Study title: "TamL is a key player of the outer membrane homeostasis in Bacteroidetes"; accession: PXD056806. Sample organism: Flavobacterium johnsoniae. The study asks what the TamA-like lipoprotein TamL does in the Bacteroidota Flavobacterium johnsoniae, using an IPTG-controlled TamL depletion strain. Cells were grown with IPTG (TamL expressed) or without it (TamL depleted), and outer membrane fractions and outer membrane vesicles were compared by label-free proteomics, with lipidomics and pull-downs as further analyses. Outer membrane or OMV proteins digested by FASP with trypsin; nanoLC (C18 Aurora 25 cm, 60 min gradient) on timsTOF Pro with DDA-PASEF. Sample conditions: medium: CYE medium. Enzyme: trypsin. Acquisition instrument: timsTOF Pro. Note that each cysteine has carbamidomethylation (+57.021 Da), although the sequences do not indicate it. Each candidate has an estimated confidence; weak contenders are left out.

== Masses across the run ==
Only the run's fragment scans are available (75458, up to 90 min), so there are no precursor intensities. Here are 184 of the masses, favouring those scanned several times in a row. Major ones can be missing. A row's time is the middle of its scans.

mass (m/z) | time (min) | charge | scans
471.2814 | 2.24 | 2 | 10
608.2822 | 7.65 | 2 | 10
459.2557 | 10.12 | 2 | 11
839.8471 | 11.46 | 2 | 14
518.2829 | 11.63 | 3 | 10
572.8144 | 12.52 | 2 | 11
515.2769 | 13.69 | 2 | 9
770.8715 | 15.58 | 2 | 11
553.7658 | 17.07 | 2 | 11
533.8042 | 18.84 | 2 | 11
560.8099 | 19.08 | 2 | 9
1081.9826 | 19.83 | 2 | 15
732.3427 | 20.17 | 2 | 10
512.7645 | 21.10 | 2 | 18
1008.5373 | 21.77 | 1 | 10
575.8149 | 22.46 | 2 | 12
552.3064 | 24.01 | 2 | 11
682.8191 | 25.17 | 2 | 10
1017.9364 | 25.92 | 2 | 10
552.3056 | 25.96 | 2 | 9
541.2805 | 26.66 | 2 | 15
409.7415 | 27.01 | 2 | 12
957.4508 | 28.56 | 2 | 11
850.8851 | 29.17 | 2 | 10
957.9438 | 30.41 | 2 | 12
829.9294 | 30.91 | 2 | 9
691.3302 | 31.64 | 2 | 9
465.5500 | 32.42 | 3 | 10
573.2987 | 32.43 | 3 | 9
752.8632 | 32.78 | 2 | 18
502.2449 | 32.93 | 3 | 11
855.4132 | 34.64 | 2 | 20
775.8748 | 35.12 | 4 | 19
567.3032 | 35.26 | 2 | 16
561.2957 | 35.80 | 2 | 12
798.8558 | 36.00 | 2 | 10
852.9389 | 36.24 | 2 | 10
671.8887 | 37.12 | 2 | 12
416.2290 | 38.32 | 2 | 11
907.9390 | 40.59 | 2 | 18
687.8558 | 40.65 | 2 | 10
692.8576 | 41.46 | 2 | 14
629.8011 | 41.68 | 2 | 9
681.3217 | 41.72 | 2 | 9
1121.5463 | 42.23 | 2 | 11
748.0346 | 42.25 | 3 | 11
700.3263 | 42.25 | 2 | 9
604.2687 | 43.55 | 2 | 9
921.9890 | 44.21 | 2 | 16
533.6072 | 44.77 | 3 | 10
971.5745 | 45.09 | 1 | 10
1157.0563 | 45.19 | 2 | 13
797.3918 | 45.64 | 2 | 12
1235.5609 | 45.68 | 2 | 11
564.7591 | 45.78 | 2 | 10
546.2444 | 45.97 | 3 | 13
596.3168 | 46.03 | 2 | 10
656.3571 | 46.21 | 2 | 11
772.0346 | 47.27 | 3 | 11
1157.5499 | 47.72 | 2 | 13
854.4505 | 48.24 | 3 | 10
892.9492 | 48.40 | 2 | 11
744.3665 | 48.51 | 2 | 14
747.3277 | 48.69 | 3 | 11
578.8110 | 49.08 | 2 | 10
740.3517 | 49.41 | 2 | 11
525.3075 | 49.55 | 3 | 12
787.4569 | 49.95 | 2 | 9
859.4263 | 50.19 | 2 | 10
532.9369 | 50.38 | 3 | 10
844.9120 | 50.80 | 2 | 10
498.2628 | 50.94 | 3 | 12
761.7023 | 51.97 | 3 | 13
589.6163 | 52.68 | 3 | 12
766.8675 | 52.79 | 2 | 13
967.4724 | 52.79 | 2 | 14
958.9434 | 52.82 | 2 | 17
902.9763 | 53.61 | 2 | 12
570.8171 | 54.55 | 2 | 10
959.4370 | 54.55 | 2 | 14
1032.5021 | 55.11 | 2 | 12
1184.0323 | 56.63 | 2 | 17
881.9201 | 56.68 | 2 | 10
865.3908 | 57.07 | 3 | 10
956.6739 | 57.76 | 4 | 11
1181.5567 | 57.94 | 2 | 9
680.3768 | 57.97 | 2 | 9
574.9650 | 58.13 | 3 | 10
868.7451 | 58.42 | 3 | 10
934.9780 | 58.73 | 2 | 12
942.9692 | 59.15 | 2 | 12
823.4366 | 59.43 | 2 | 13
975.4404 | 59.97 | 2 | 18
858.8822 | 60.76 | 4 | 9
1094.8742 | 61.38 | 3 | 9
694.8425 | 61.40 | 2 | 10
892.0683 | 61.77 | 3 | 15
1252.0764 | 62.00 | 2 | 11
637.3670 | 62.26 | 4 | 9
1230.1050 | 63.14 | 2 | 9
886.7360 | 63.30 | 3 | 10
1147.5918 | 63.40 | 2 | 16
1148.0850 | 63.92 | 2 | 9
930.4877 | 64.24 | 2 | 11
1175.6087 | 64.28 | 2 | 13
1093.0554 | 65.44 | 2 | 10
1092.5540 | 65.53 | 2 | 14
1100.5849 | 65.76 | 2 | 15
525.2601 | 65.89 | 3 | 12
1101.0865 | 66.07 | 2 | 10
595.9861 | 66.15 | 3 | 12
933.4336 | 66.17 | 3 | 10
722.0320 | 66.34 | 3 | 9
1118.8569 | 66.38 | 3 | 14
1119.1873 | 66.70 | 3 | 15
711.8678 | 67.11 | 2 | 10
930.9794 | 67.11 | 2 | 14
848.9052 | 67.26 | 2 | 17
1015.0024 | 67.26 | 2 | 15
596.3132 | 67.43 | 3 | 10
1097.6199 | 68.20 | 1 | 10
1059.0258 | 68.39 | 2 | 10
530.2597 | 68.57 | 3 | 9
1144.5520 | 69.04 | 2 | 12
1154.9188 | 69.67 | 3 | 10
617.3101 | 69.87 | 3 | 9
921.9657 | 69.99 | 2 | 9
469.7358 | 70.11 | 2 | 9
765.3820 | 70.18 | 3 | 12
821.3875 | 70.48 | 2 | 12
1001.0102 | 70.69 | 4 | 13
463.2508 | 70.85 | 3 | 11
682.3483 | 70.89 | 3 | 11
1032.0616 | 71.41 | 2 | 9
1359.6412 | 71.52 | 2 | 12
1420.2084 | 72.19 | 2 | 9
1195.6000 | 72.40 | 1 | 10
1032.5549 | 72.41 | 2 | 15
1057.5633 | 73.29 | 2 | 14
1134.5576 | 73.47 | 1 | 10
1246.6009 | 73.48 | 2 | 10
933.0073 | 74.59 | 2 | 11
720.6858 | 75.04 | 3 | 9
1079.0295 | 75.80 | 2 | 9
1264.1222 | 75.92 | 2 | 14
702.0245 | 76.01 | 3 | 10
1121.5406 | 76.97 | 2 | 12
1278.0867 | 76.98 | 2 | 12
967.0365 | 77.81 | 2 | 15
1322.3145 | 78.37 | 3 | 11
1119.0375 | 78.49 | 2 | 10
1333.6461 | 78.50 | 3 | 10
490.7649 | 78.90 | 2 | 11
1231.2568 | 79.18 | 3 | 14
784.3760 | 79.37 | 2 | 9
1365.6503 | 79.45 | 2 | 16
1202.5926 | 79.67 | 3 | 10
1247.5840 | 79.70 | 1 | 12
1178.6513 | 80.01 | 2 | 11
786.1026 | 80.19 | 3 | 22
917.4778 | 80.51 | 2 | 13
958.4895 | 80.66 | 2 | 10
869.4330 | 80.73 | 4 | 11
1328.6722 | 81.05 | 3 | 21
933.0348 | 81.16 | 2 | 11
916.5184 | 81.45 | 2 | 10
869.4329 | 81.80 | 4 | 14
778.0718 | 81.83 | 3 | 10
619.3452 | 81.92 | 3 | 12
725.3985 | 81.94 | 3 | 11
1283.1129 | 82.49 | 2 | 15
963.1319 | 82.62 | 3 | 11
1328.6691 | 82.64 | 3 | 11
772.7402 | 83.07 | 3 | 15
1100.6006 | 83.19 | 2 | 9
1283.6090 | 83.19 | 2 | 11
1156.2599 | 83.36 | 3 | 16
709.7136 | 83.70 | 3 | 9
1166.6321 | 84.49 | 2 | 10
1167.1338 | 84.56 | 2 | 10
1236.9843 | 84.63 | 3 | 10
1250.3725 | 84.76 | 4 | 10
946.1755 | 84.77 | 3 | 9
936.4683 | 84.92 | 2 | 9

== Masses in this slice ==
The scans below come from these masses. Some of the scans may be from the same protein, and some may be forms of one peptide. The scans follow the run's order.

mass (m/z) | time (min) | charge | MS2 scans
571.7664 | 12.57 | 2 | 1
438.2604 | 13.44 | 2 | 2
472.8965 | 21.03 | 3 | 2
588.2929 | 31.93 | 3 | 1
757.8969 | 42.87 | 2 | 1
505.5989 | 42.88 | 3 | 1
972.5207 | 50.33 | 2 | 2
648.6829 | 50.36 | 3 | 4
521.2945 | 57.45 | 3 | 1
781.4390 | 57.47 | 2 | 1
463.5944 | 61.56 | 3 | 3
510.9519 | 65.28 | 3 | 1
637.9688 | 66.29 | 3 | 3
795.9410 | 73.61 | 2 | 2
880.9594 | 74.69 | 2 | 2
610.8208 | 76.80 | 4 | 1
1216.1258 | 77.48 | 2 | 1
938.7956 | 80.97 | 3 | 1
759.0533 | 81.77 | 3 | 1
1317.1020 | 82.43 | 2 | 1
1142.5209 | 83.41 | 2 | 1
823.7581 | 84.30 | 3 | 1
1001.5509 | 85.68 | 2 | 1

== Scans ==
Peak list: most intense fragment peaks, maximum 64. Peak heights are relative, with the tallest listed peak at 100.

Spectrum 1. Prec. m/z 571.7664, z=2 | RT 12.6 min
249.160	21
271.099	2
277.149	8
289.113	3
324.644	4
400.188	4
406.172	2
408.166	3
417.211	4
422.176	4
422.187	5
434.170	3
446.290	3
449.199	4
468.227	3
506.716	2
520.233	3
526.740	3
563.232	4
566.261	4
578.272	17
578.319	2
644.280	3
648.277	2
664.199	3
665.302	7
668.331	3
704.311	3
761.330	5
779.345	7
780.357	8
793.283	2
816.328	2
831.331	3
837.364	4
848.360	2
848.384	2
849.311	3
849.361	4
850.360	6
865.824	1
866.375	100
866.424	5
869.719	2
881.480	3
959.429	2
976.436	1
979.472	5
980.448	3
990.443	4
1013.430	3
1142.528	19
Match: YISNSGVCSR [firm]
Protein: Ribosomal large subunit pseudouridine synthase B (SAMN05444388_101561, A0A1M5GUI8)
Ions assigned:
249.160	21	a2
271.099	2	n/a
277.149	8	b2
289.113	3	internal SNS
324.644	4	y6-NH3 2+
400.188	4	n/a
406.172	2	n/a
408.166	3	n/a
417.211	4	n/a
422.176	4	n/a
422.187	5	y3
434.170	3	n/a
446.290	3	n/a
449.199	4	n/a
468.227	3	n/a
506.716	2	n/a
520.233	3	n/a
526.740	3	n/a
563.232	4	n/a
566.261	4	n/a
578.272	17	y5
578.319	2	n/a
644.280	3	n/a
648.277	2	y6-NH3
664.199	3	n/a
665.302	7	y6
668.331	3	n/a
704.311	3	b7-NH3
761.330	5	y7-H2O
779.345	7	y7
780.357	8	n/a
793.283	2	n/a
816.328	2	n/a
831.331	3	n/a
837.364	4	n/a
848.360	2	y8-H2O
848.384	2	n/a
849.311	3	n/a
849.361	4	y8-NH3
850.360	6	n/a
865.824	1	n/a
866.375	100	y8
866.424	5	n/a
869.719	2	n/a
881.480	3	n/a
959.429	2	n/a
976.436	1	n/a
979.472	5	y9
980.448	3	n/a
990.443	4	n/a
1013.430	3	n/a
1142.528	19	precursor

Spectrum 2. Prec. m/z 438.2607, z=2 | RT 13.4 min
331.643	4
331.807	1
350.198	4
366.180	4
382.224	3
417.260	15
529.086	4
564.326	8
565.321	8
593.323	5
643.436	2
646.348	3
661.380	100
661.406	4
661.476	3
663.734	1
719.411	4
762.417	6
Match: ITPFNKR [firm]
Protein: Quinol:cytochrome c oxidoreductase quinone-binding subunit 1 (SAMN05444388_101279, A0A1M6RBZ0)
Ions assigned:
331.643	4	n/a
331.807	1	n/a
350.198	4	n/a
366.180	4	n/a
382.224	3	n/a
417.260	15	y3
529.086	4	n/a
564.326	8	y4
565.321	8	n/a
593.323	5	n/a
643.436	2	n/a
646.348	3	n/a
661.380	100	y5
661.406	4	n/a
661.476	3	n/a
663.734	1	n/a
719.411	4	n/a
762.417	6	y6

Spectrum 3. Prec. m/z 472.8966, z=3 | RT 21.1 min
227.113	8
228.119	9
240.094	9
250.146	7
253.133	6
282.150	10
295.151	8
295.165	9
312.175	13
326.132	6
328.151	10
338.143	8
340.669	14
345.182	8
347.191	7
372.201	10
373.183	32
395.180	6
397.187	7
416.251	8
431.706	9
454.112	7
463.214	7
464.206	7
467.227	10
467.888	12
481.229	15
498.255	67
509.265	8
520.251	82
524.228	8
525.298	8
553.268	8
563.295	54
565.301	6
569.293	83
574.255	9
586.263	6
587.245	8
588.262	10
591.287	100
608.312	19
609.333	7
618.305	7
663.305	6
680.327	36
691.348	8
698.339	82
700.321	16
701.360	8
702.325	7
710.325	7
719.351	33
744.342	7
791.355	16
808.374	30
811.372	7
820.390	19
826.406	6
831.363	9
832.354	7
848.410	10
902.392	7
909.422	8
Match: SREFAQEAWHR [firm]
Protein: RagB/SusD domain protein (Fjoh_3126, A5FF76)
Ions assigned:
227.113	8	b2-NH3
228.119	9	n/a
240.094	9	n/a
250.146	7	n/a
253.133	6	n/a
282.150	10	n/a
295.151	8	y2-NH3
295.165	9	n/a
312.175	13	y2
326.132	6	n/a
328.151	10	n/a
338.143	8	n/a
340.669	14	y5-H2O 2+
345.182	8	a3
347.191	7	n/a
372.201	10	n/a
373.183	32	b3
395.180	6	internal AWH
397.187	7	n/a
416.251	8	n/a
431.706	9	n/a
454.112	7	n/a
463.214	7	n/a
464.206	7	n/a
467.227	10	precursor-NH3 3+
467.888	12	n/a
481.229	15	y3-NH3
498.255	67	y3
509.265	8	n/a
520.251	82	b4
524.228	8	internal EAWH
525.298	8	n/a
553.268	8	n/a
563.295	54	a5
565.301	6	n/a
569.293	83	y4
574.255	9	b5-NH3
586.263	6	n/a
587.245	8	n/a
588.262	10	n/a
591.287	100	b5
608.312	19	n/a
609.333	7	n/a
618.305	7	n/a
663.305	6	n/a
680.327	36	y5-H2O
691.348	8	a6
698.339	82	y5
700.321	16	n/a
701.360	8	n/a
702.325	7	b6-NH3
710.325	7	n/a
719.351	33	b6
744.342	7	n/a
791.355	16	n/a
808.374	30	y6-H2O
811.372	7	n/a
820.390	19	n/a
826.406	6	y6
831.363	9	b7-NH3
832.354	7	n/a
848.410	10	n/a
902.392	7	b8-NH3
909.422	8	n/a

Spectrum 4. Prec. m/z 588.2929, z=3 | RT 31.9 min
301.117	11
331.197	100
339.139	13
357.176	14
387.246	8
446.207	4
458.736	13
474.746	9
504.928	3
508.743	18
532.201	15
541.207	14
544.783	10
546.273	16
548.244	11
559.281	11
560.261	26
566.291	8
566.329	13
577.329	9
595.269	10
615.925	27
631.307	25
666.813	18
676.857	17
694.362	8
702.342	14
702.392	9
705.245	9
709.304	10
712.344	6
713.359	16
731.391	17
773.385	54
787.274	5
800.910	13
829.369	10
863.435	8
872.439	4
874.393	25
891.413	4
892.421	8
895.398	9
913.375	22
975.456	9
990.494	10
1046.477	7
Match: QAEGYKDVVAAAGGDPSK [good]
Protein: Flotillin (SAMN05444388_10855, A0A1M5R9L7)
Ions assigned:
301.117	11	n/a
331.197	100	y3
339.139	13	n/a
357.176	14	n/a
387.246	8	n/a
446.207	4	b8 2+
458.736	13	n/a
474.746	9	n/a
504.928	3	n/a
508.743	18	n/a
532.201	15	b5-NH3
541.207	14	n/a
544.783	10	n/a
546.273	16	n/a
548.244	11	n/a
559.281	11	n/a
560.261	26	y6
566.291	8	n/a
566.329	13	n/a
577.329	9	n/a
595.269	10	n/a
615.925	27	n/a
631.307	25	y7
666.813	18	n/a
676.857	17	n/a
694.362	8	n/a
702.342	14	y8
702.392	9	n/a
705.245	9	n/a
709.304	10	n/a
712.344	6	n/a
713.359	16	n/a
731.391	17	n/a
773.385	54	y9
787.274	5	n/a
800.910	13	n/a
829.369	10	n/a
863.435	8	n/a
872.439	4	y10
874.393	25	b8-NH3
891.413	4	b8
892.421	8	n/a
895.398	9	n/a
913.375	22	n/a
975.456	9	n/a
990.494	10	b9
1046.477	7	n/a

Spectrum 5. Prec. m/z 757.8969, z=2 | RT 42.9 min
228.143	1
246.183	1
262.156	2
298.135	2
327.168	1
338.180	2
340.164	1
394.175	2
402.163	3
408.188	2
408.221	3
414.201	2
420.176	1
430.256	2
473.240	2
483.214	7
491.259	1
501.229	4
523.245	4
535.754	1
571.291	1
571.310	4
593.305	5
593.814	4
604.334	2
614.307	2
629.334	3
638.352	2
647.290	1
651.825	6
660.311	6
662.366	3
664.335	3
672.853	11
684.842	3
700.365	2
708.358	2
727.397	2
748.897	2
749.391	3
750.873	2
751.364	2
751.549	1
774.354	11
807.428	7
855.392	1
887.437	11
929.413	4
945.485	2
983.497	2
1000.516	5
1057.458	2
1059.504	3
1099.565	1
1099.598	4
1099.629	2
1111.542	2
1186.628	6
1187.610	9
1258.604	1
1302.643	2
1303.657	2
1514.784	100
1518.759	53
Match: VLDKDHFGLDEVK [good]
Protein: Lon protease (lon, A5FG89)
Ions assigned:
228.143	1	n/a
246.183	1	y2
262.156	2	n/a
298.135	2	n/a
327.168	1	n/a
338.180	2	n/a
340.164	1	n/a
394.175	2	n/a
402.163	3	n/a
408.188	2	n/a
408.221	3	n/a
414.201	2	n/a
420.176	1	n/a
430.256	2	n/a
473.240	2	n/a
483.214	7	n/a
491.259	1	n/a
501.229	4	n/a
523.245	4	n/a
535.754	1	n/a
571.291	1	n/a
571.310	4	b5
593.305	5	n/a
593.814	4	n/a
604.334	2	n/a
614.307	2	n/a
629.334	3	n/a
638.352	2	n/a
647.290	1	n/a
651.825	6	y11 2+
660.311	6	n/a
662.366	3	n/a
664.335	3	n/a
672.853	11	n/a
684.842	3	b12 2+
700.365	2	n/a
708.358	2	b6
727.397	2	n/a
748.897	2	precursor-H2O 2+
749.391	3	precursor-NH3 2+
750.873	2	n/a
751.364	2	n/a
751.549	1	n/a
774.354	11	n/a
807.428	7	y7
855.392	1	n/a
887.437	11	n/a
929.413	4	n/a
945.485	2	n/a
983.497	2	n/a
1000.516	5	n/a
1057.458	2	n/a
1059.504	3	y9
1099.565	1	n/a
1099.598	4	n/a
1099.629	2	n/a
1111.542	2	n/a
1186.628	6	n/a
1187.610	9	y10
1258.604	1	n/a
1302.643	2	y11
1303.657	2	y11 M+1
1514.784	100	precursor
1518.759	53	n/a

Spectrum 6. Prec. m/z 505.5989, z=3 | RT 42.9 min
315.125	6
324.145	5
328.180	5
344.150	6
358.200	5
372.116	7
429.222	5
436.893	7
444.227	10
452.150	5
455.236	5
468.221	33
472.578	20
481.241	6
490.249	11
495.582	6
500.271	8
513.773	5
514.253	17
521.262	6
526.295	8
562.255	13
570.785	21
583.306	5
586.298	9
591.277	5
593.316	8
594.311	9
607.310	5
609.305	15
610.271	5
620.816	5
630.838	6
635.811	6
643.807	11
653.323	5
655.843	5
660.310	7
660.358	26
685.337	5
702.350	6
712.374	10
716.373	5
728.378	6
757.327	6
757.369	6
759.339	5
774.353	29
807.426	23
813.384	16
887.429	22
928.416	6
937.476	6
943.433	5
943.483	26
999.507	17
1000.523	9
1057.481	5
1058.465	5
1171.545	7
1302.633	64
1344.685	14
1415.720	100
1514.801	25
Match: VLDKDHFGLDEVK [firm]
Protein: Lon protease (lon, A5FG89)
Ions assigned:
315.125	6	n/a
324.145	5	n/a
328.180	5	n/a
344.150	6	n/a
358.200	5	y3-NH3
372.116	7	n/a
429.222	5	n/a
436.893	7	n/a
444.227	10	n/a
452.150	5	n/a
455.236	5	n/a
468.221	33	n/a
472.578	20	y12 3+
481.241	6	n/a
490.249	11	y4
495.582	6	n/a
500.271	8	n/a
513.773	5	n/a
514.253	17	n/a
521.262	6	n/a
526.295	8	n/a
562.255	13	n/a
570.785	21	b10 2+
583.306	5	n/a
586.298	9	n/a
591.277	5	n/a
593.316	8	n/a
594.311	9	y10 2+
607.310	5	n/a
609.305	15	n/a
610.271	5	n/a
620.816	5	n/a
630.838	6	n/a
635.811	6	n/a
643.807	11	n/a
653.323	5	n/a
655.843	5	n/a
660.310	7	n/a
660.358	26	y6
685.337	5	n/a
702.350	6	n/a
712.374	10	n/a
716.373	5	n/a
728.378	6	n/a
757.327	6	n/a
757.369	6	n/a
759.339	5	n/a
774.353	29	n/a
807.426	23	y7
813.384	16	n/a
887.429	22	n/a
928.416	6	n/a
937.476	6	n/a
943.433	5	n/a
943.483	26	n/a
999.507	17	n/a
1000.523	9	n/a
1057.481	5	n/a
1058.465	5	n/a
1171.545	7	n/a
1302.633	64	y11
1344.685	14	n/a
1415.720	100	y12
1514.801	25	n/a

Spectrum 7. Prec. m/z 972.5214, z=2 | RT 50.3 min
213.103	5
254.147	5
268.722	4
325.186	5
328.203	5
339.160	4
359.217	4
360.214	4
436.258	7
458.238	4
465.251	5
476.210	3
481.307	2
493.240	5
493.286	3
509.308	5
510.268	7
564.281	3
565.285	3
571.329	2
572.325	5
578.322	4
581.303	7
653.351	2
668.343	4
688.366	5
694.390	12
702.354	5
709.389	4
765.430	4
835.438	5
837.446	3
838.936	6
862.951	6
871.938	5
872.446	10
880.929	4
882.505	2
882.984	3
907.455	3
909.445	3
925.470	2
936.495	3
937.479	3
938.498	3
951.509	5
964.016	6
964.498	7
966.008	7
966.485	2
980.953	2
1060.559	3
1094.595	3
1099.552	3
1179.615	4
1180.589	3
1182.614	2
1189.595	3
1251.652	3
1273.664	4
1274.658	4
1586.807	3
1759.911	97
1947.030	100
Match: AIPNLNAASGVTTYGRPNK [good]
Protein: RagB/SusD domain protein (Fjoh_3126, A5FF76)
Ions assigned:
213.103	5	n/a
254.147	5	n/a
268.722	4	n/a
325.186	5	internal IPN
328.203	5	n/a
339.160	4	n/a
359.217	4	n/a
360.214	4	n/a
436.258	7	n/a
458.238	4	n/a
465.251	5	n/a
476.210	3	n/a
481.307	2	n/a
493.240	5	n/a
493.286	3	n/a
509.308	5	b5
510.268	7	internal PNLNA
564.281	3	n/a
565.285	3	n/a
571.329	2	y5
572.325	5	n/a
578.322	4	n/a
581.303	7	y11-H2O 2+
653.351	2	n/a
668.343	4	n/a
688.366	5	n/a
694.390	12	b7
702.354	5	n/a
709.389	4	n/a
765.430	4	b8
835.438	5	y7
837.446	3	n/a
838.936	6	n/a
862.951	6	n/a
871.938	5	y17-NH3 2+
872.446	10	y17-NH3 2+ M+1
880.929	4	n/a
882.505	2	n/a
882.984	3	n/a
907.455	3	n/a
909.445	3	n/a
925.470	2	n/a
936.495	3	y8
937.479	3	n/a
938.498	3	n/a
951.509	5	n/a
964.016	6	precursor-NH3 2+
964.498	7	n/a
966.008	7	n/a
966.485	2	n/a
980.953	2	n/a
1060.559	3	n/a
1094.595	3	n/a
1099.552	3	n/a
1179.615	4	y11
1180.589	3	n/a
1182.614	2	n/a
1189.595	3	n/a
1251.652	3	n/a
1273.664	4	n/a
1274.658	4	n/a
1586.807	3	b16
1759.911	97	y17
1947.030	100	n/a

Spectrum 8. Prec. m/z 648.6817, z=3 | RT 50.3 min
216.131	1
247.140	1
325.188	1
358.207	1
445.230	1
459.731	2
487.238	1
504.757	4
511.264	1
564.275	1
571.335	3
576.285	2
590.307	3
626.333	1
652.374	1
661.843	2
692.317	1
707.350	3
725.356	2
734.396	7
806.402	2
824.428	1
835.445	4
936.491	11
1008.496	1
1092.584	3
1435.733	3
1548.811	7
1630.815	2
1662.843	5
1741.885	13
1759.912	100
Same neutral mass as scan 7, in a different charge state and at about the same time. Shared peaks include scan 7's y5, y7, y8 and y17.
Match: AIPNLNAASGVTTYGRPNK [firm]
Protein: RagB/SusD domain protein (Fjoh_3126, A5FF76)
Ions assigned:
216.131	1	n/a
247.140	1	n/a
325.188	1	internal IPN
358.207	1	y3
445.230	1	n/a
459.731	2	n/a
487.238	1	n/a
504.757	4	n/a
511.264	1	n/a
564.275	1	n/a
571.335	3	y5
576.285	2	n/a
590.307	3	y11 2+
626.333	1	n/a
652.374	1	n/a
661.843	2	n/a
692.317	1	n/a
707.350	3	n/a
725.356	2	n/a
734.396	7	y6
806.402	2	n/a
824.428	1	n/a
835.445	4	y7
936.491	11	y8
1008.496	1	n/a
1092.584	3	y10
1435.733	3	y14
1548.811	7	y15
1630.815	2	n/a
1662.843	5	y16
1741.885	13	y17-H2O
1759.912	100	y17

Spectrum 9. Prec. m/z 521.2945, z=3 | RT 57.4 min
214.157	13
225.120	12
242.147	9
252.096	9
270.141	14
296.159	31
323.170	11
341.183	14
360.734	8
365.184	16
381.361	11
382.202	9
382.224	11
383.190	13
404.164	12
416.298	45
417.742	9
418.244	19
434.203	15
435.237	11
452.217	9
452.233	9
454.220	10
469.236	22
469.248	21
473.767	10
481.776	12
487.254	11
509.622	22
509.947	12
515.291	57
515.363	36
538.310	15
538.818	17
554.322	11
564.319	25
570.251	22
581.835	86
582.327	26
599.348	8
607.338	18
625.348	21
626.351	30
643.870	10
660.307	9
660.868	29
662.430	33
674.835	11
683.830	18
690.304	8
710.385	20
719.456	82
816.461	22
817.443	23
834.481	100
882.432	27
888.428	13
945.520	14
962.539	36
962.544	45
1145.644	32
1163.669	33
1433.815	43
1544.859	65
Match: QLASSLQDGFVLKR [firm]
Protein: Transcriptional regulator MraZ (mraZ, A0A1M5FTU9)
Ions assigned:
214.157	13	a2
225.120	12	b2-NH3
242.147	9	b2
252.096	9	n/a
270.141	14	n/a
296.159	31	b3-NH3
323.170	11	n/a
341.183	14	n/a
360.734	8	n/a
365.184	16	n/a
381.361	11	n/a
382.202	9	b4-H2O
382.224	11	n/a
383.190	13	b4-NH3
404.164	12	n/a
416.298	45	y3
417.742	9	y7 2+
418.244	19	n/a
434.203	15	n/a
435.237	11	n/a
452.217	9	n/a
452.233	9	n/a
454.220	10	n/a
469.236	22	b5-H2O
469.248	21	n/a
473.767	10	n/a
481.776	12	y8 2+
487.254	11	b5
509.622	22	n/a
509.947	12	n/a
515.291	57	precursor-H2O 3+
515.363	36	y4
538.310	15	y9 2+
538.818	17	n/a
554.322	11	n/a
564.319	25	n/a
570.251	22	n/a
581.835	86	y10 2+
582.327	26	b6-H2O
599.348	8	n/a
607.338	18	n/a
625.348	21	y11 2+
626.351	30	n/a
643.870	10	n/a
660.307	9	n/a
660.868	29	y12 2+
662.430	33	y5
674.835	11	n/a
683.830	18	n/a
690.304	8	n/a
710.385	20	b7-H2O
719.456	82	y6
816.461	22	y7-H2O
817.443	23	y7-NH3
834.481	100	y7
882.432	27	b9-H2O
888.428	13	n/a
945.520	14	y8-NH3
962.539	36	n/a
962.544	45	y8
1145.644	32	y10-NH3
1163.669	33	n/a
1433.815	43	y13
1544.859	65	n/a

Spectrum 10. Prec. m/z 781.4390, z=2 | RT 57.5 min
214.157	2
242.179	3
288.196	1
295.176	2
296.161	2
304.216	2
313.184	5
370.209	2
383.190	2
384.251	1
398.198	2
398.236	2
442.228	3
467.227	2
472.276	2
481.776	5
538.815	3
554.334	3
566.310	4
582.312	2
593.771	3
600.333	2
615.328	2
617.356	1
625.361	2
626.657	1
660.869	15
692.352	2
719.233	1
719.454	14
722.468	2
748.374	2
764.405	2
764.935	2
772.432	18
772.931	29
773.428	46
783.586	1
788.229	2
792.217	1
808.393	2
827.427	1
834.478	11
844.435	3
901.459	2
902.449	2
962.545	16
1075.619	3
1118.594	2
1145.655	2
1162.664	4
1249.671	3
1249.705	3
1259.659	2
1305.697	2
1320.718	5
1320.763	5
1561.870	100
The same neutral mass as scan 9, at another charge and at about the same time. Recurring here: that scan's y6, y7, y8, y8 2+, y11 2+ and y12 2+.
Match: QLASSLQDGFVLKR [firm]
Protein: Transcriptional regulator MraZ (mraZ, A0A1M5FTU9)
Ions assigned:
214.157	2	a2
242.179	3	n/a
288.196	1	n/a
295.176	2	b3-H2O
296.161	2	b3-NH3
304.216	2	n/a
313.184	5	b3
370.209	2	n/a
383.190	2	b4-NH3
384.251	1	n/a
398.198	2	n/a
398.236	2	n/a
442.228	3	n/a
467.227	2	n/a
472.276	2	n/a
481.776	5	y8 2+
538.815	3	n/a
554.334	3	n/a
566.310	4	n/a
582.312	2	n/a
593.771	3	n/a
600.333	2	b6
615.328	2	n/a
617.356	1	n/a
625.361	2	y11 2+
626.657	1	n/a
660.869	15	y12 2+
692.352	2	n/a
719.233	1	n/a
719.454	14	y6
722.468	2	n/a
748.374	2	n/a
764.405	2	n/a
764.935	2	n/a
772.432	18	precursor-H2O 2+
772.931	29	precursor-NH3 2+
773.428	46	precursor-NH3 2+ M+1
783.586	1	n/a
788.229	2	n/a
792.217	1	n/a
808.393	2	n/a
827.427	1	n/a
834.478	11	y7
844.435	3	n/a
901.459	2	n/a
902.449	2	n/a
962.545	16	y8
1075.619	3	y9
1118.594	2	n/a
1145.655	2	n/a
1162.664	4	y10
1249.671	3	n/a
1249.705	3	y11
1259.659	2	b12
1305.697	2	n/a
1320.718	5	y12
1320.763	5	n/a
1561.870	100	precursor

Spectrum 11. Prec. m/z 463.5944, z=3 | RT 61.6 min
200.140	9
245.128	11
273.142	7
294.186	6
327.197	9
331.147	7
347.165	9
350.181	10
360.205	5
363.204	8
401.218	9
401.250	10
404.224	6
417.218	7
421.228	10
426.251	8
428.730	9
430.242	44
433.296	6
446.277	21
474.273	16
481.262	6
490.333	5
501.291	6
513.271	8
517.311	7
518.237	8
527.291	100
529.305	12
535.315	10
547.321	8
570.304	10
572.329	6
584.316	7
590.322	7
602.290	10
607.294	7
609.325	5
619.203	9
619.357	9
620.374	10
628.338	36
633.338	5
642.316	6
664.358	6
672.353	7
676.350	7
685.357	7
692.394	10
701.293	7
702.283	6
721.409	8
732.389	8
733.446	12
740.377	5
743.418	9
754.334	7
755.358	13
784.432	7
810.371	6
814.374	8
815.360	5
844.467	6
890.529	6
Match: AKFGLPFTPSAPR [firm]
Protein: RagB/SusD domain protein (Fjoh_3126, A5FF76)
Ions assigned:
200.140	9	b2
245.128	11	n/a
273.142	7	n/a
294.186	6	n/a
327.197	9	n/a
331.147	7	n/a
347.165	9	n/a
350.181	10	n/a
360.205	5	n/a
363.204	8	n/a
401.218	9	n/a
401.250	10	n/a
404.224	6	b4
417.218	7	n/a
421.228	10	n/a
426.251	8	n/a
428.730	9	n/a
430.242	44	y4
433.296	6	n/a
446.277	21	internal KFGL
474.273	16	n/a
481.262	6	n/a
490.333	5	n/a
501.291	6	n/a
513.271	8	y10-NH3 2+
517.311	7	b5
518.237	8	n/a
527.291	100	y5
529.305	12	n/a
535.315	10	n/a
547.321	8	n/a
570.304	10	n/a
572.329	6	n/a
584.316	7	n/a
590.322	7	n/a
602.290	10	n/a
607.294	7	n/a
609.325	5	n/a
619.203	9	n/a
619.357	9	n/a
620.374	10	n/a
628.338	36	y6
633.338	5	n/a
642.316	6	n/a
664.358	6	n/a
672.353	7	n/a
676.350	7	n/a
685.357	7	n/a
692.394	10	n/a
701.293	7	n/a
702.283	6	n/a
721.409	8	n/a
732.389	8	n/a
733.446	12	n/a
740.377	5	n/a
743.418	9	b7-H2O
754.334	7	n/a
755.358	13	n/a
784.432	7	n/a
810.371	6	n/a
814.374	8	n/a
815.360	5	n/a
844.467	6	b8-H2O
890.529	6	n/a

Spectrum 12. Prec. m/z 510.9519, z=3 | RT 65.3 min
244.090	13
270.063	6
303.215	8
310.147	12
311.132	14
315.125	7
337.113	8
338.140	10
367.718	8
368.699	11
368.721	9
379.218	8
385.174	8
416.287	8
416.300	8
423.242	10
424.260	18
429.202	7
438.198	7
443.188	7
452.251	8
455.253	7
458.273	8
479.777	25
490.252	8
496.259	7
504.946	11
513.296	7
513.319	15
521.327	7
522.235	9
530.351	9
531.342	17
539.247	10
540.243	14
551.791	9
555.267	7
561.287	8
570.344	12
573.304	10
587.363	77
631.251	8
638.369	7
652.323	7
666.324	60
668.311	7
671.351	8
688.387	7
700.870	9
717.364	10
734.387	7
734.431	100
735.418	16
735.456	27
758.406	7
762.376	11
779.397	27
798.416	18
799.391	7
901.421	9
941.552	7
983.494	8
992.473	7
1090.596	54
Match: QQALDQIFGNLKR [firm]
Protein: von Willebrand factor type A domain-containing protein (SAMN05444388_10793, A0A1M5QP23)
Ions assigned:
244.090	13	n/a
270.063	6	n/a
303.215	8	y2
310.147	12	b3-H2O
311.132	14	b3-NH3
315.125	7	n/a
337.113	8	n/a
338.140	10	n/a
367.718	8	y6 2+
368.699	11	n/a
368.721	9	n/a
379.218	8	n/a
385.174	8	n/a
416.287	8	n/a
416.300	8	y3
423.242	10	b4-H2O
424.260	18	y7 2+
429.202	7	n/a
438.198	7	n/a
443.188	7	n/a
452.251	8	n/a
455.253	7	n/a
458.273	8	n/a
479.777	25	y8-NH3 2+
490.252	8	n/a
496.259	7	n/a
504.946	11	precursor-H2O 3+
513.296	7	n/a
513.319	15	y4-NH3
521.327	7	n/a
522.235	9	n/a
530.351	9	y4
531.342	17	n/a
539.247	10	b5-NH3
540.243	14	n/a
551.791	9	n/a
555.267	7	n/a
561.287	8	n/a
570.344	12	y5-NH3
573.304	10	n/a
587.363	77	y5
631.251	8	n/a
638.369	7	n/a
652.323	7	n/a
666.324	60	b6-H2O
668.311	7	n/a
671.351	8	n/a
688.387	7	n/a
700.870	9	n/a
717.364	10	n/a
734.387	7	n/a
734.431	100	y6
735.418	16	n/a
735.456	27	n/a
758.406	7	n/a
762.376	11	n/a
779.397	27	b7-H2O
798.416	18	n/a
799.391	7	n/a
901.421	9	n/a
941.552	7	n/a
983.494	8	b9-H2O
992.473	7	n/a
1090.596	54	y9

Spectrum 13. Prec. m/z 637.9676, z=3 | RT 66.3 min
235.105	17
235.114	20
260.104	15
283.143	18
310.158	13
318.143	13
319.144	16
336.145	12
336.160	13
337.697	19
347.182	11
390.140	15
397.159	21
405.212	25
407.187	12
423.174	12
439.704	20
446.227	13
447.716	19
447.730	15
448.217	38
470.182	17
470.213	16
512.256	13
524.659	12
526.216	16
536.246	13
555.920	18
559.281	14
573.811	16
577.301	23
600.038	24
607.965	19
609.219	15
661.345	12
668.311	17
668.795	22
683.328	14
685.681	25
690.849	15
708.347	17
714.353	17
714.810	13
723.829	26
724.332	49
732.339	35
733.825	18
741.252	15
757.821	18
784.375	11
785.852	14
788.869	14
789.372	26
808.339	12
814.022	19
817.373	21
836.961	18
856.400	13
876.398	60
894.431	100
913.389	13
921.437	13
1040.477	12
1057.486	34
Match: ATYLQMFYPNNGPHMK [firm]
Protein: RagB/SusD domain protein (Fjoh_3126, A5FF76)
Ions assigned:
235.105	17	n/a
235.114	20	n/a
260.104	15	n/a
283.143	18	n/a
310.158	13	n/a
318.143	13	b3-H2O
319.144	16	n/a
336.145	12	n/a
336.160	13	b3
337.697	19	n/a
347.182	11	n/a
390.140	15	n/a
397.159	21	n/a
405.212	25	internal YLQ
407.187	12	n/a
423.174	12	n/a
439.704	20	n/a
446.227	13	n/a
447.716	19	y8 2+
447.730	15	n/a
448.217	38	n/a
470.182	17	n/a
470.213	16	n/a
512.256	13	y4
524.659	12	n/a
526.216	16	n/a
536.246	13	n/a
555.920	18	n/a
559.281	14	b5-H2O
573.811	16	n/a
577.301	23	b5
600.038	24	n/a
607.965	19	n/a
609.219	15	n/a
661.345	12	n/a
668.311	17	y11 2+
668.795	22	n/a
683.328	14	y6
685.681	25	n/a
690.849	15	n/a
708.347	17	b6
714.353	17	n/a
714.810	13	n/a
723.829	26	y12-NH3 2+
724.332	49	n/a
732.339	35	y12 2+
733.825	18	n/a
741.252	15	n/a
757.821	18	n/a
784.375	11	n/a
785.852	14	n/a
788.869	14	y13 2+
789.372	26	y13 2+ M+1
808.339	12	n/a
814.022	19	n/a
817.373	21	n/a
836.961	18	n/a
856.400	13	n/a
876.398	60	n/a
894.431	100	y8
913.389	13	n/a
921.437	13	n/a
1040.477	12	y9-NH3
1057.486	34	y9

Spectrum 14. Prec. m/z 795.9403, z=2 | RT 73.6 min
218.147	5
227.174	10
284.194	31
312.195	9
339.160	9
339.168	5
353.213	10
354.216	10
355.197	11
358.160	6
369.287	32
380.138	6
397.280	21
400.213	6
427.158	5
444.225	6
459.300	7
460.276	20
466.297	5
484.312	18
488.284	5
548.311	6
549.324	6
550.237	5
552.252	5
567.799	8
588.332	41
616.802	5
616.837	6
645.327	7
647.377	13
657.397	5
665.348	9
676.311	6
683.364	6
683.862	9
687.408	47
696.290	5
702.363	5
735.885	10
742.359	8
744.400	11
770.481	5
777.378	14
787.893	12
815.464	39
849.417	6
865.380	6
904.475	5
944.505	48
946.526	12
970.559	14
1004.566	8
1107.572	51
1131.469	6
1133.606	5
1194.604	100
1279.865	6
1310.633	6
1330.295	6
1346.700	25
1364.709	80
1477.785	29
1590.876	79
Match: LLGLSYEQVQELAK [firm]
Protein: Flotillin (SAMN05444388_10855, A0A1M5R9L7)
Ions assigned:
218.147	5	y2
227.174	10	b2
284.194	31	b3
312.195	9	n/a
339.160	9	n/a
339.168	5	n/a
353.213	10	n/a
354.216	10	n/a
355.197	11	n/a
358.160	6	n/a
369.287	32	a4
380.138	6	n/a
397.280	21	b4
400.213	6	n/a
427.158	5	n/a
444.225	6	n/a
459.300	7	n/a
460.276	20	y4
466.297	5	b5-H2O
484.312	18	b5
488.284	5	n/a
548.311	6	n/a
549.324	6	n/a
550.237	5	n/a
552.252	5	n/a
567.799	8	n/a
588.332	41	y5
616.802	5	n/a
616.837	6	n/a
645.327	7	n/a
647.377	13	b6
657.397	5	n/a
665.348	9	n/a
676.311	6	n/a
683.364	6	n/a
683.862	9	n/a
687.408	47	y6
696.290	5	n/a
702.363	5	n/a
735.885	10	n/a
742.359	8	n/a
744.400	11	n/a
770.481	5	n/a
777.378	14	n/a
787.893	12	n/a
815.464	39	y7
849.417	6	n/a
865.380	6	n/a
904.475	5	b8
944.505	48	y8
946.526	12	n/a
970.559	14	n/a
1004.566	8	n/a
1107.572	51	y9
1131.469	6	n/a
1133.606	5	n/a
1194.604	100	y10
1279.865	6	n/a
1310.633	6	n/a
1330.295	6	n/a
1346.700	25	y12-H2O
1364.709	80	y12
1477.785	29	y13
1590.876	79	precursor

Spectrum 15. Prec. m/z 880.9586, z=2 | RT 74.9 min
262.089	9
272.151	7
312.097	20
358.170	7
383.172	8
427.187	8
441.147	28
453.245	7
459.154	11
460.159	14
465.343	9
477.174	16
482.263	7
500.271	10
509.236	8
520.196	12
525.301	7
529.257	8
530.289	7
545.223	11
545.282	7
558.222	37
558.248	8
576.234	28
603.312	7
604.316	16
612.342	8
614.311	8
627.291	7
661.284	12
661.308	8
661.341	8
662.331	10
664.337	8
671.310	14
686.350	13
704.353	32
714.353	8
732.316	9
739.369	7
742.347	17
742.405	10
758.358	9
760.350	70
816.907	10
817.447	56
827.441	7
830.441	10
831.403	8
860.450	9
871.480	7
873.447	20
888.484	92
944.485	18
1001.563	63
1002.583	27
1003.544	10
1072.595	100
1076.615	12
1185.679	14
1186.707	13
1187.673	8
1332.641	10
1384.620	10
Match: EMSEVLAIALTDQNVK [tentative]; else EMSEVLALALTDQNVK [tentative]
Mass alone cannot separate the I and L versions.
Protein: Lon protease (lon, A5FG89)
Ions assigned under the best match:
262.089	9	n/a
272.151	7	n/a
312.097	20	n/a
358.170	7	n/a
383.172	8	n/a
427.187	8	n/a
441.147	28	n/a
453.245	7	n/a
459.154	11	b4-H2O
460.159	14	n/a
465.343	9	n/a
477.174	16	b4
482.263	7	n/a
500.271	10	n/a
509.236	8	n/a
520.196	12	n/a
525.301	7	n/a
529.257	8	n/a
530.289	7	n/a
545.223	11	n/a
545.282	7	n/a
558.222	37	b5-H2O
558.248	8	n/a
576.234	28	b5
603.312	7	y5
604.316	16	n/a
612.342	8	n/a
614.311	8	n/a
627.291	7	n/a
661.284	12	n/a
661.308	8	n/a
661.341	8	n/a
662.331	10	n/a
664.337	8	n/a
671.310	14	b6-H2O
686.350	13	y6-H2O
704.353	32	y6
714.353	8	n/a
732.316	9	n/a
739.369	7	n/a
742.347	17	b7-H2O
742.405	10	y14-NH3 2+
758.358	9	n/a
760.350	70	b7
816.907	10	n/a
817.447	56	y7
827.441	7	n/a
830.441	10	n/a
831.403	8	n/a
860.450	9	n/a
871.480	7	n/a
873.447	20	b8
888.484	92	y8
944.485	18	b9
1001.563	63	y9
1002.583	27	n/a
1003.544	10	n/a
1072.595	100	y10
1076.615	12	n/a
1185.679	14	y11
1186.707	13	n/a
1187.673	8	n/a
1332.641	10	n/a
1384.620	10	n/a

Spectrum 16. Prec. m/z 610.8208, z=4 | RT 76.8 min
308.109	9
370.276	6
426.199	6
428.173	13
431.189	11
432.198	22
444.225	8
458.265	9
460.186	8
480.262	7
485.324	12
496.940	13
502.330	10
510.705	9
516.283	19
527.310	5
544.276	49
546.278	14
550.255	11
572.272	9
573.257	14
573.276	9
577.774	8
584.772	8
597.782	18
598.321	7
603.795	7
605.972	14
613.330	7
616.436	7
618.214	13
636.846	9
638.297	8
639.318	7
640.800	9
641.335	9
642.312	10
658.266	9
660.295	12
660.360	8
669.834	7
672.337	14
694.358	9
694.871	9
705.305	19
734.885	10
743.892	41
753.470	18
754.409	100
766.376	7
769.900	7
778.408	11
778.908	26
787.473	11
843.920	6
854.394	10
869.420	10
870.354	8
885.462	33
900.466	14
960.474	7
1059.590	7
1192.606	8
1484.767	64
Match: LPEGFPLMAPDNVFCHLNLKK [good]
Protein: Acetyltransferase (GNAT) domain-containing protein (SAMN05444388_1129, A0A1M5TRI6)
Ions assigned:
308.109	9	n/a
370.276	6	n/a
426.199	6	internal PDNV
428.173	13	n/a
431.189	11	internal PEGF
432.198	22	n/a
444.225	8	n/a
458.265	9	n/a
460.186	8	n/a
480.262	7	n/a
485.324	12	n/a
496.940	13	n/a
502.330	10	y4
510.705	9	n/a
516.283	19	a5
527.310	5	n/a
544.276	49	b5
546.278	14	n/a
550.255	11	n/a
572.272	9	n/a
573.257	14	n/a
573.276	9	n/a
577.774	8	n/a
584.772	8	n/a
597.782	18	n/a
598.321	7	n/a
603.795	7	n/a
605.972	14	n/a
613.330	7	a6
616.436	7	n/a
618.214	13	n/a
636.846	9	y10 2+
638.297	8	n/a
639.318	7	n/a
640.800	9	n/a
641.335	9	b6
642.312	10	n/a
658.266	9	n/a
660.295	12	n/a
660.360	8	n/a
669.834	7	n/a
672.337	14	n/a
694.358	9	y11 2+
694.871	9	n/a
705.305	19	n/a
734.885	10	n/a
743.892	41	n/a
753.470	18	n/a
754.409	100	b7
766.376	7	n/a
769.900	7	y13-NH3 2+
778.408	11	y13 2+
778.908	26	n/a
787.473	11	n/a
843.920	6	y14 2+
854.394	10	n/a
869.420	10	n/a
870.354	8	n/a
885.462	33	b8
900.466	14	y15 2+
960.474	7	n/a
1059.590	7	y8
1192.606	8	n/a
1484.767	64	y12

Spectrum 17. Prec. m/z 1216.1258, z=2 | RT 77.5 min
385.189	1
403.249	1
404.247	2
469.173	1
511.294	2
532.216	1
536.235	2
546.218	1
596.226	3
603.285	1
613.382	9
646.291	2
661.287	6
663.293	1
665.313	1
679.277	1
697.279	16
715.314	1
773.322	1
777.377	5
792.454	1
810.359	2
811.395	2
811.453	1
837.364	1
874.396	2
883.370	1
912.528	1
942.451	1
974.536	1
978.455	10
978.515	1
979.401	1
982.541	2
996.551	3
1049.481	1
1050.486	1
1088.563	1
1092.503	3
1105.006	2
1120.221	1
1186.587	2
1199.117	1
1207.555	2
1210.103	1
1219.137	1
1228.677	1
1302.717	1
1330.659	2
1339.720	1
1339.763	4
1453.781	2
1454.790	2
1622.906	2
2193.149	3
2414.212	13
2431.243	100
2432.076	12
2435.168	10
Match: RVFPIPTNAMVLNPALTQNDGY [good]
Protein: RagB/SusD domain protein (Fjoh_3126, A5FF76)
Ions assigned:
385.189	1	n/a
403.249	1	b3
404.247	2	n/a
469.173	1	n/a
511.294	2	n/a
532.216	1	n/a
536.235	2	n/a
546.218	1	n/a
596.226	3	y5
603.285	1	n/a
613.382	9	b5
646.291	2	n/a
661.287	6	n/a
663.293	1	n/a
665.313	1	n/a
679.277	1	y6-H2O
697.279	16	y6
715.314	1	n/a
773.322	1	n/a
777.377	5	n/a
792.454	1	n/a
810.359	2	y7
811.395	2	n/a
811.453	1	b15 2+
837.364	1	n/a
874.396	2	n/a
883.370	1	n/a
912.528	1	n/a
942.451	1	n/a
974.536	1	n/a
978.455	10	y9
978.515	1	n/a
979.401	1	n/a
982.541	2	b18 2+
996.551	3	b9
1049.481	1	n/a
1050.486	1	n/a
1088.563	1	b20-NH3 2+
1092.503	3	y10
1105.006	2	n/a
1120.221	1	n/a
1186.587	2	n/a
1199.117	1	n/a
1207.555	2	n/a
1210.103	1	n/a
1219.137	1	n/a
1228.677	1	n/a
1302.717	1	n/a
1330.659	2	n/a
1339.720	1	n/a
1339.763	4	b12
1453.781	2	b13
1454.790	2	b13 M+1
1622.906	2	n/a
2193.149	3	b20
2414.212	13	n/a
2431.243	100	precursor
2432.076	12	n/a
2435.168	10	n/a

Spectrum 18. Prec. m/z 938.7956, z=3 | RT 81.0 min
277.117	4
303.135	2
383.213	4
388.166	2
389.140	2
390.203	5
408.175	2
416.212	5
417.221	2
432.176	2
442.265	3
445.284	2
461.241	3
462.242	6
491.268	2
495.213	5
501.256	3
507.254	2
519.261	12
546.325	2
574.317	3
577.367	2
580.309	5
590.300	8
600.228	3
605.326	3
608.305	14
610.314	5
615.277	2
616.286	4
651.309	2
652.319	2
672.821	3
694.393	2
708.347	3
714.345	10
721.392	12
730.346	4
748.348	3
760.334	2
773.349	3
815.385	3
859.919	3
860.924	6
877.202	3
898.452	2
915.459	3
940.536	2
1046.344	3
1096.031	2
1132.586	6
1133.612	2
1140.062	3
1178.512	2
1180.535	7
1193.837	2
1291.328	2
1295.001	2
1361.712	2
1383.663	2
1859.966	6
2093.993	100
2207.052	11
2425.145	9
Match: EFIFAIPYDPAAVTVGFNGQMYHAR [good]
Protein: RagB/SusD domain protein (Fjoh_3126, A5FF76)
Ions assigned:
277.117	4	b2
303.135	2	n/a
383.213	4	y3
388.166	2	n/a
389.140	2	n/a
390.203	5	b3
408.175	2	n/a
416.212	5	n/a
417.221	2	n/a
432.176	2	n/a
442.265	3	n/a
445.284	2	n/a
461.241	3	n/a
462.242	6	n/a
491.268	2	n/a
495.213	5	n/a
501.256	3	n/a
507.254	2	n/a
519.261	12	b4-H2O
546.325	2	n/a
574.317	3	n/a
577.367	2	n/a
580.309	5	a5
590.300	8	b5-H2O
600.228	3	n/a
605.326	3	n/a
608.305	14	b5
610.314	5	n/a
615.277	2	internal PYDPAA
616.286	4	n/a
651.309	2	n/a
652.319	2	n/a
672.821	3	n/a
694.393	2	n/a
708.347	3	n/a
714.345	10	n/a
721.392	12	b6
730.346	4	n/a
748.348	3	n/a
760.334	2	n/a
773.349	3	n/a
815.385	3	n/a
859.919	3	y16 2+
860.924	6	n/a
877.202	3	n/a
898.452	2	n/a
915.459	3	n/a
940.536	2	n/a
1046.344	3	n/a
1096.031	2	n/a
1132.586	6	n/a
1133.612	2	n/a
1140.062	3	n/a
1178.512	2	n/a
1180.535	7	y10
1193.837	2	n/a
1291.328	2	n/a
1295.001	2	n/a
1361.712	2	n/a
1383.663	2	n/a
1859.966	6	n/a
2093.993	100	y19
2207.052	11	y20
2425.145	9	y22

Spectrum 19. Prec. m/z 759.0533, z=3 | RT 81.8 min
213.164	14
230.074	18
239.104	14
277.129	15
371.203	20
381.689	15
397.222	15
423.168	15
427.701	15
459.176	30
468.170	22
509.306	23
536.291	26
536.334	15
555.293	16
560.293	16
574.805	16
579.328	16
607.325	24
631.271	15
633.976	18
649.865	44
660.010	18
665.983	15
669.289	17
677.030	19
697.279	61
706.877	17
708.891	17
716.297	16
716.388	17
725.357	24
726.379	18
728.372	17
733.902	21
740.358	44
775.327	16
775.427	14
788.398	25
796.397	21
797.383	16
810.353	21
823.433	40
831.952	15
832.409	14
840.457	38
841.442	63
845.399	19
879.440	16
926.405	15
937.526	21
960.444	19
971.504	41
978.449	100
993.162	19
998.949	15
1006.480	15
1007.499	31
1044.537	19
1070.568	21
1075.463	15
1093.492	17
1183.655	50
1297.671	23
Relative to scan 17, this peptide measures about 156.10 Da lighter. Recurring here: scan 17's y6, y7 and y9. Moved by the same mass: that scan's b9 to 840.457 (b8 here), b12 to 1183.655 (b11 here).
Match: VFPIPTNAMVLNPALTQNDGY [good]
Protein: RagB/SusD domain protein (Fjoh_3126, A5FF76)
Ions assigned:
213.164	14	n/a
230.074	18	n/a
239.104	14	y2
277.129	15	n/a
371.203	20	n/a
381.689	15	n/a
397.222	15	n/a
423.168	15	n/a
427.701	15	n/a
459.176	30	n/a
468.170	22	y4
509.306	23	n/a
536.291	26	n/a
536.334	15	n/a
555.293	16	n/a
560.293	16	n/a
574.805	16	n/a
579.328	16	n/a
607.325	24	n/a
631.271	15	n/a
633.976	18	n/a
649.865	44	n/a
660.010	18	n/a
665.983	15	n/a
669.289	17	n/a
677.030	19	n/a
697.279	61	y6
706.877	17	n/a
708.891	17	n/a
716.297	16	n/a
716.388	17	n/a
725.357	24	n/a
726.379	18	n/a
728.372	17	n/a
733.902	21	n/a
740.358	44	n/a
775.327	16	n/a
775.427	14	n/a
788.398	25	n/a
796.397	21	n/a
797.383	16	n/a
810.353	21	y7
823.433	40	b8-NH3
831.952	15	n/a
832.409	14	n/a
840.457	38	b8
841.442	63	n/a
845.399	19	n/a
879.440	16	n/a
926.405	15	n/a
937.526	21	n/a
960.444	19	y9-H2O
971.504	41	b9
978.449	100	y9
993.162	19	n/a
998.949	15	n/a
1006.480	15	n/a
1007.499	31	n/a
1044.537	19	n/a
1070.568	21	b10
1075.463	15	y10-NH3
1093.492	17	n/a
1183.655	50	b11
1297.671	23	n/a

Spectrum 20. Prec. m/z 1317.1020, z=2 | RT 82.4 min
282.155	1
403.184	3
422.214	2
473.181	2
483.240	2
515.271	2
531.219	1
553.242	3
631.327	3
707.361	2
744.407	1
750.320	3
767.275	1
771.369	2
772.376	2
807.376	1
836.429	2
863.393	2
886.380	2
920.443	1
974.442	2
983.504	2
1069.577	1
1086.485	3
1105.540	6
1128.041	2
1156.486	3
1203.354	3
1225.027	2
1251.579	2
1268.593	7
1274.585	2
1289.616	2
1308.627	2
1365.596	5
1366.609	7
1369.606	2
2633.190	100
Match: SVFQQCLELYPMDEWNLMMAK [good]
Protein: Transcriptional regulator MraZ (mraZ, A0A1M5FTU9)
Ions assigned:
282.155	1	n/a
403.184	3	n/a
422.214	2	n/a
473.181	2	n/a
483.240	2	n/a
515.271	2	n/a
531.219	1	n/a
553.242	3	n/a
631.327	3	n/a
707.361	2	y6
744.407	1	n/a
750.320	3	b6
767.275	1	n/a
771.369	2	n/a
772.376	2	n/a
807.376	1	n/a
836.429	2	n/a
863.393	2	b7
886.380	2	n/a
920.443	1	n/a
974.442	2	b8-H2O
983.504	2	n/a
1069.577	1	n/a
1086.485	3	y17 2+
1105.540	6	b9
1128.041	2	n/a
1156.486	3	n/a
1203.354	3	n/a
1225.027	2	n/a
1251.579	2	b10-NH3
1268.593	7	b10
1274.585	2	n/a
1289.616	2	n/a
1308.627	2	n/a
1365.596	5	y11
1366.609	7	y11 M+1
1369.606	2	n/a
2633.190	100	precursor

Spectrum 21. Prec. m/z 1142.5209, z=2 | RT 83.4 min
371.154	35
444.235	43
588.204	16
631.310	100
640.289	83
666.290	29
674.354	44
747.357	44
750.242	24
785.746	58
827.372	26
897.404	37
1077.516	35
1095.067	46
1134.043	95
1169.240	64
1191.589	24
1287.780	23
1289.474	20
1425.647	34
Match: [Gln->pyro-Glu]-QSATLFDLGNDEIAWNMGYR [good]
Protein: RagB/SusD domain protein (Fjoh_3126, A5FF76)
Ions assigned:
371.154	35	b4
444.235	43	n/a
588.204	16	n/a
631.310	100	b6
640.289	83	y5
666.290	29	n/a
674.354	44	n/a
747.357	44	n/a
750.242	24	n/a
785.746	58	n/a
827.372	26	y14 2+
897.404	37	y7
1077.516	35	n/a
1095.067	46	n/a
1134.043	95	n/a
1169.240	64	n/a
1191.589	24	n/a
1287.780	23	n/a
1289.474	20	n/a
1425.647	34	n/a

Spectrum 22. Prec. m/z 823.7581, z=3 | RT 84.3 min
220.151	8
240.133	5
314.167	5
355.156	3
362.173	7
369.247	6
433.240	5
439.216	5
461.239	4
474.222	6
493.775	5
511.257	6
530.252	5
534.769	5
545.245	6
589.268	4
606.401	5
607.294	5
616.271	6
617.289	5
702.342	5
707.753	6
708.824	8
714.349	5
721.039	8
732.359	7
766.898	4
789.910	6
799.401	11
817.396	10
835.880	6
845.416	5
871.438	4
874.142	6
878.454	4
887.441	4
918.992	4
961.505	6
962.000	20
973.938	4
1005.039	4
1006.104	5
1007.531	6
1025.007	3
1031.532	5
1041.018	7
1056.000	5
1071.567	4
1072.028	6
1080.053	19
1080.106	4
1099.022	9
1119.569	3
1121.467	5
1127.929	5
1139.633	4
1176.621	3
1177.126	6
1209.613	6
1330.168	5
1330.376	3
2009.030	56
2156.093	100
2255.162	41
Match: DVVFSSAVNIVEIWDKDLYEK [good]
Protein: Transcriptional regulator MraZ (mraZ, A0A1M5FTU9)
Ions assigned:
220.151	8	n/a
240.133	5	n/a
314.167	5	b3
355.156	3	n/a
362.173	7	n/a
369.247	6	n/a
433.240	5	n/a
439.216	5	y3
461.239	4	b4
474.222	6	n/a
493.775	5	n/a
511.257	6	n/a
530.252	5	b5-H2O
534.769	5	n/a
545.245	6	n/a
589.268	4	n/a
606.401	5	n/a
607.294	5	n/a
616.271	6	n/a
617.289	5	b6-H2O
702.342	5	n/a
707.753	6	n/a
708.824	8	n/a
714.349	5	n/a
721.039	8	n/a
732.359	7	n/a
766.898	4	y12-H2O 2+
789.910	6	n/a
799.401	11	n/a
817.396	10	n/a
835.880	6	n/a
845.416	5	n/a
871.438	4	n/a
874.142	6	n/a
878.454	4	n/a
887.441	4	n/a
918.992	4	n/a
961.505	6	y16 2+
962.000	20	n/a
973.938	4	n/a
1005.039	4	n/a
1006.104	5	n/a
1007.531	6	n/a
1025.007	3	n/a
1031.532	5	n/a
1041.018	7	n/a
1056.000	5	n/a
1071.567	4	n/a
1072.028	6	n/a
1080.053	19	n/a
1080.106	4	n/a
1099.022	9	n/a
1119.569	3	y19-NH3 2+
1121.467	5	n/a
1127.929	5	n/a
1139.633	4	n/a
1176.621	3	n/a
1177.126	6	n/a
1209.613	6	y9
1330.168	5	n/a
1330.376	3	n/a
2009.030	56	y17
2156.093	100	y18
2255.162	41	y19

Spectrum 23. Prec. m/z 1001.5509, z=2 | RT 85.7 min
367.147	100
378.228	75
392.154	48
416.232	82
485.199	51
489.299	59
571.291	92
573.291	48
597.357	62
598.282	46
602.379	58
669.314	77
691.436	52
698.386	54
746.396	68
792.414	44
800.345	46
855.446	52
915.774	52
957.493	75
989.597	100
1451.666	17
Match: DGPSAGIAMLTSLVSLLTQK [good]
Protein: Lon protease (lon, A5FG89)
Ions assigned:
367.147	100	n/a
378.228	75	n/a
392.154	48	n/a
416.232	82	n/a
485.199	51	b6
489.299	59	y4
571.291	92	n/a
573.291	48	n/a
597.357	62	n/a
598.282	46	b7
602.379	58	y5
669.314	77	b8
691.436	52	n/a
698.386	54	n/a
746.396	68	n/a
792.414	44	n/a
800.345	46	b9
855.446	52	n/a
915.774	52	n/a
957.493	75	n/a
989.597	100	n/a
1451.666	17	n/a

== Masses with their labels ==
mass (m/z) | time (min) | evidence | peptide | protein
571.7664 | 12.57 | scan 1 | YISNSGVCSR | Ribosomal large subunit pseudouridine synthase B (A0A1M5GUI8)
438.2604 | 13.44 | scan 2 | ITPFNKR | Quinol:cytochrome c oxidoreductase quinone-binding subunit 1 (A0A1M6RBZ0)
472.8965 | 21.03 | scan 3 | SREFAQEAWHR | RagB/SusD domain protein (A5FF76)
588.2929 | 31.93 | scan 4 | QAEGYKDVVAAAGGDPSK | Flotillin (A0A1M5R9L7)
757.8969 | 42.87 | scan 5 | VLDKDHFGLDEVK | lon
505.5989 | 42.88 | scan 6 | VLDKDHFGLDEVK | lon
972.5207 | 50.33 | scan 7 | AIPNLNAASGVTTYGRPNK | RagB/SusD domain protein (A5FF76)
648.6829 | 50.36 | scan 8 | AIPNLNAASGVTTYGRPNK | RagB/SusD domain protein (A5FF76)
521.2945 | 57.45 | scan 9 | QLASSLQDGFVLKR | mraZ
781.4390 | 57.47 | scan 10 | QLASSLQDGFVLKR | mraZ
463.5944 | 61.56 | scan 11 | AKFGLPFTPSAPR | RagB/SusD domain protein (A5FF76)
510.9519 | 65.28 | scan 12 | QQALDQIFGNLKR | von Willebrand factor type A domain-containing protein (A0A1M5QP23)
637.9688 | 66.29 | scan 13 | ATYLQMFYPNNGPHMK | RagB/SusD domain protein (A5FF76)
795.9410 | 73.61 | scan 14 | LLGLSYEQVQELAK | Flotillin (A0A1M5R9L7)
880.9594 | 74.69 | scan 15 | EMSEVLAIALTDQNVK (I or L uncertain) | lon
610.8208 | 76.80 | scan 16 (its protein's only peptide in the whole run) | LPEGFPLMAPDNVFCHLNLKK | Acetyltransferase (GNAT) domain-containing protein (A0A1M5TRI6) (rests on one peptide)
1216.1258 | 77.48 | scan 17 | RVFPIPTNAMVLNPALTQNDGY | RagB/SusD domain protein (A5FF76)
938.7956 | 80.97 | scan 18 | EFIFAIPYDPAAVTVGFNGQMYHAR | RagB/SusD domain protein (A5FF76)
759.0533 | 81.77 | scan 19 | VFPIPTNAMVLNPALTQNDGY | RagB/SusD domain protein (A5FF76)
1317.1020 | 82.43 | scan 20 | SVFQQCLELYPMDEWNLMMAK | mraZ
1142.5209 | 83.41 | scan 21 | [Gln->pyro-Glu]-QSATLFDLGNDEIAWNMGYR | RagB/SusD domain protein (A5FF76)
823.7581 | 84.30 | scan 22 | DVVFSSAVNIVEIWDKDLYEK | mraZ
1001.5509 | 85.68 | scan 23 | DGPSAGIAMLTSLVSLLTQK | lon

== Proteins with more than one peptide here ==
- Scans 3, 7, 8, 11, 13, 17, 18, 19 and 21: 8 peptides of RagB/SusD domain protein (Fjoh_3126, A5FF76). These scans cover residues 191-209, 254-294, 303-315, 386-405, 482-492 and 516-537 of its 537 residues.
- Scans 4 and 14: 2 peptides of Flotillin (SAMN05444388_10855, A0A1M5R9L7). These scans cover residues 111-124 and 394-411 of its 504 residues.
- Scans 5, 6, 15 and 23: 3 peptides of Lon protease (lon, A5FG89). These scans cover residues 353-365, 710-729 and 796-811 of its 817 residues.
- Scans 9, 10, 20 and 22: 3 peptides of Transcriptional regulator MraZ (mraZ, A0A1M5FTU9). These scans cover residues 27-61 and 109-129 of its 157 residues.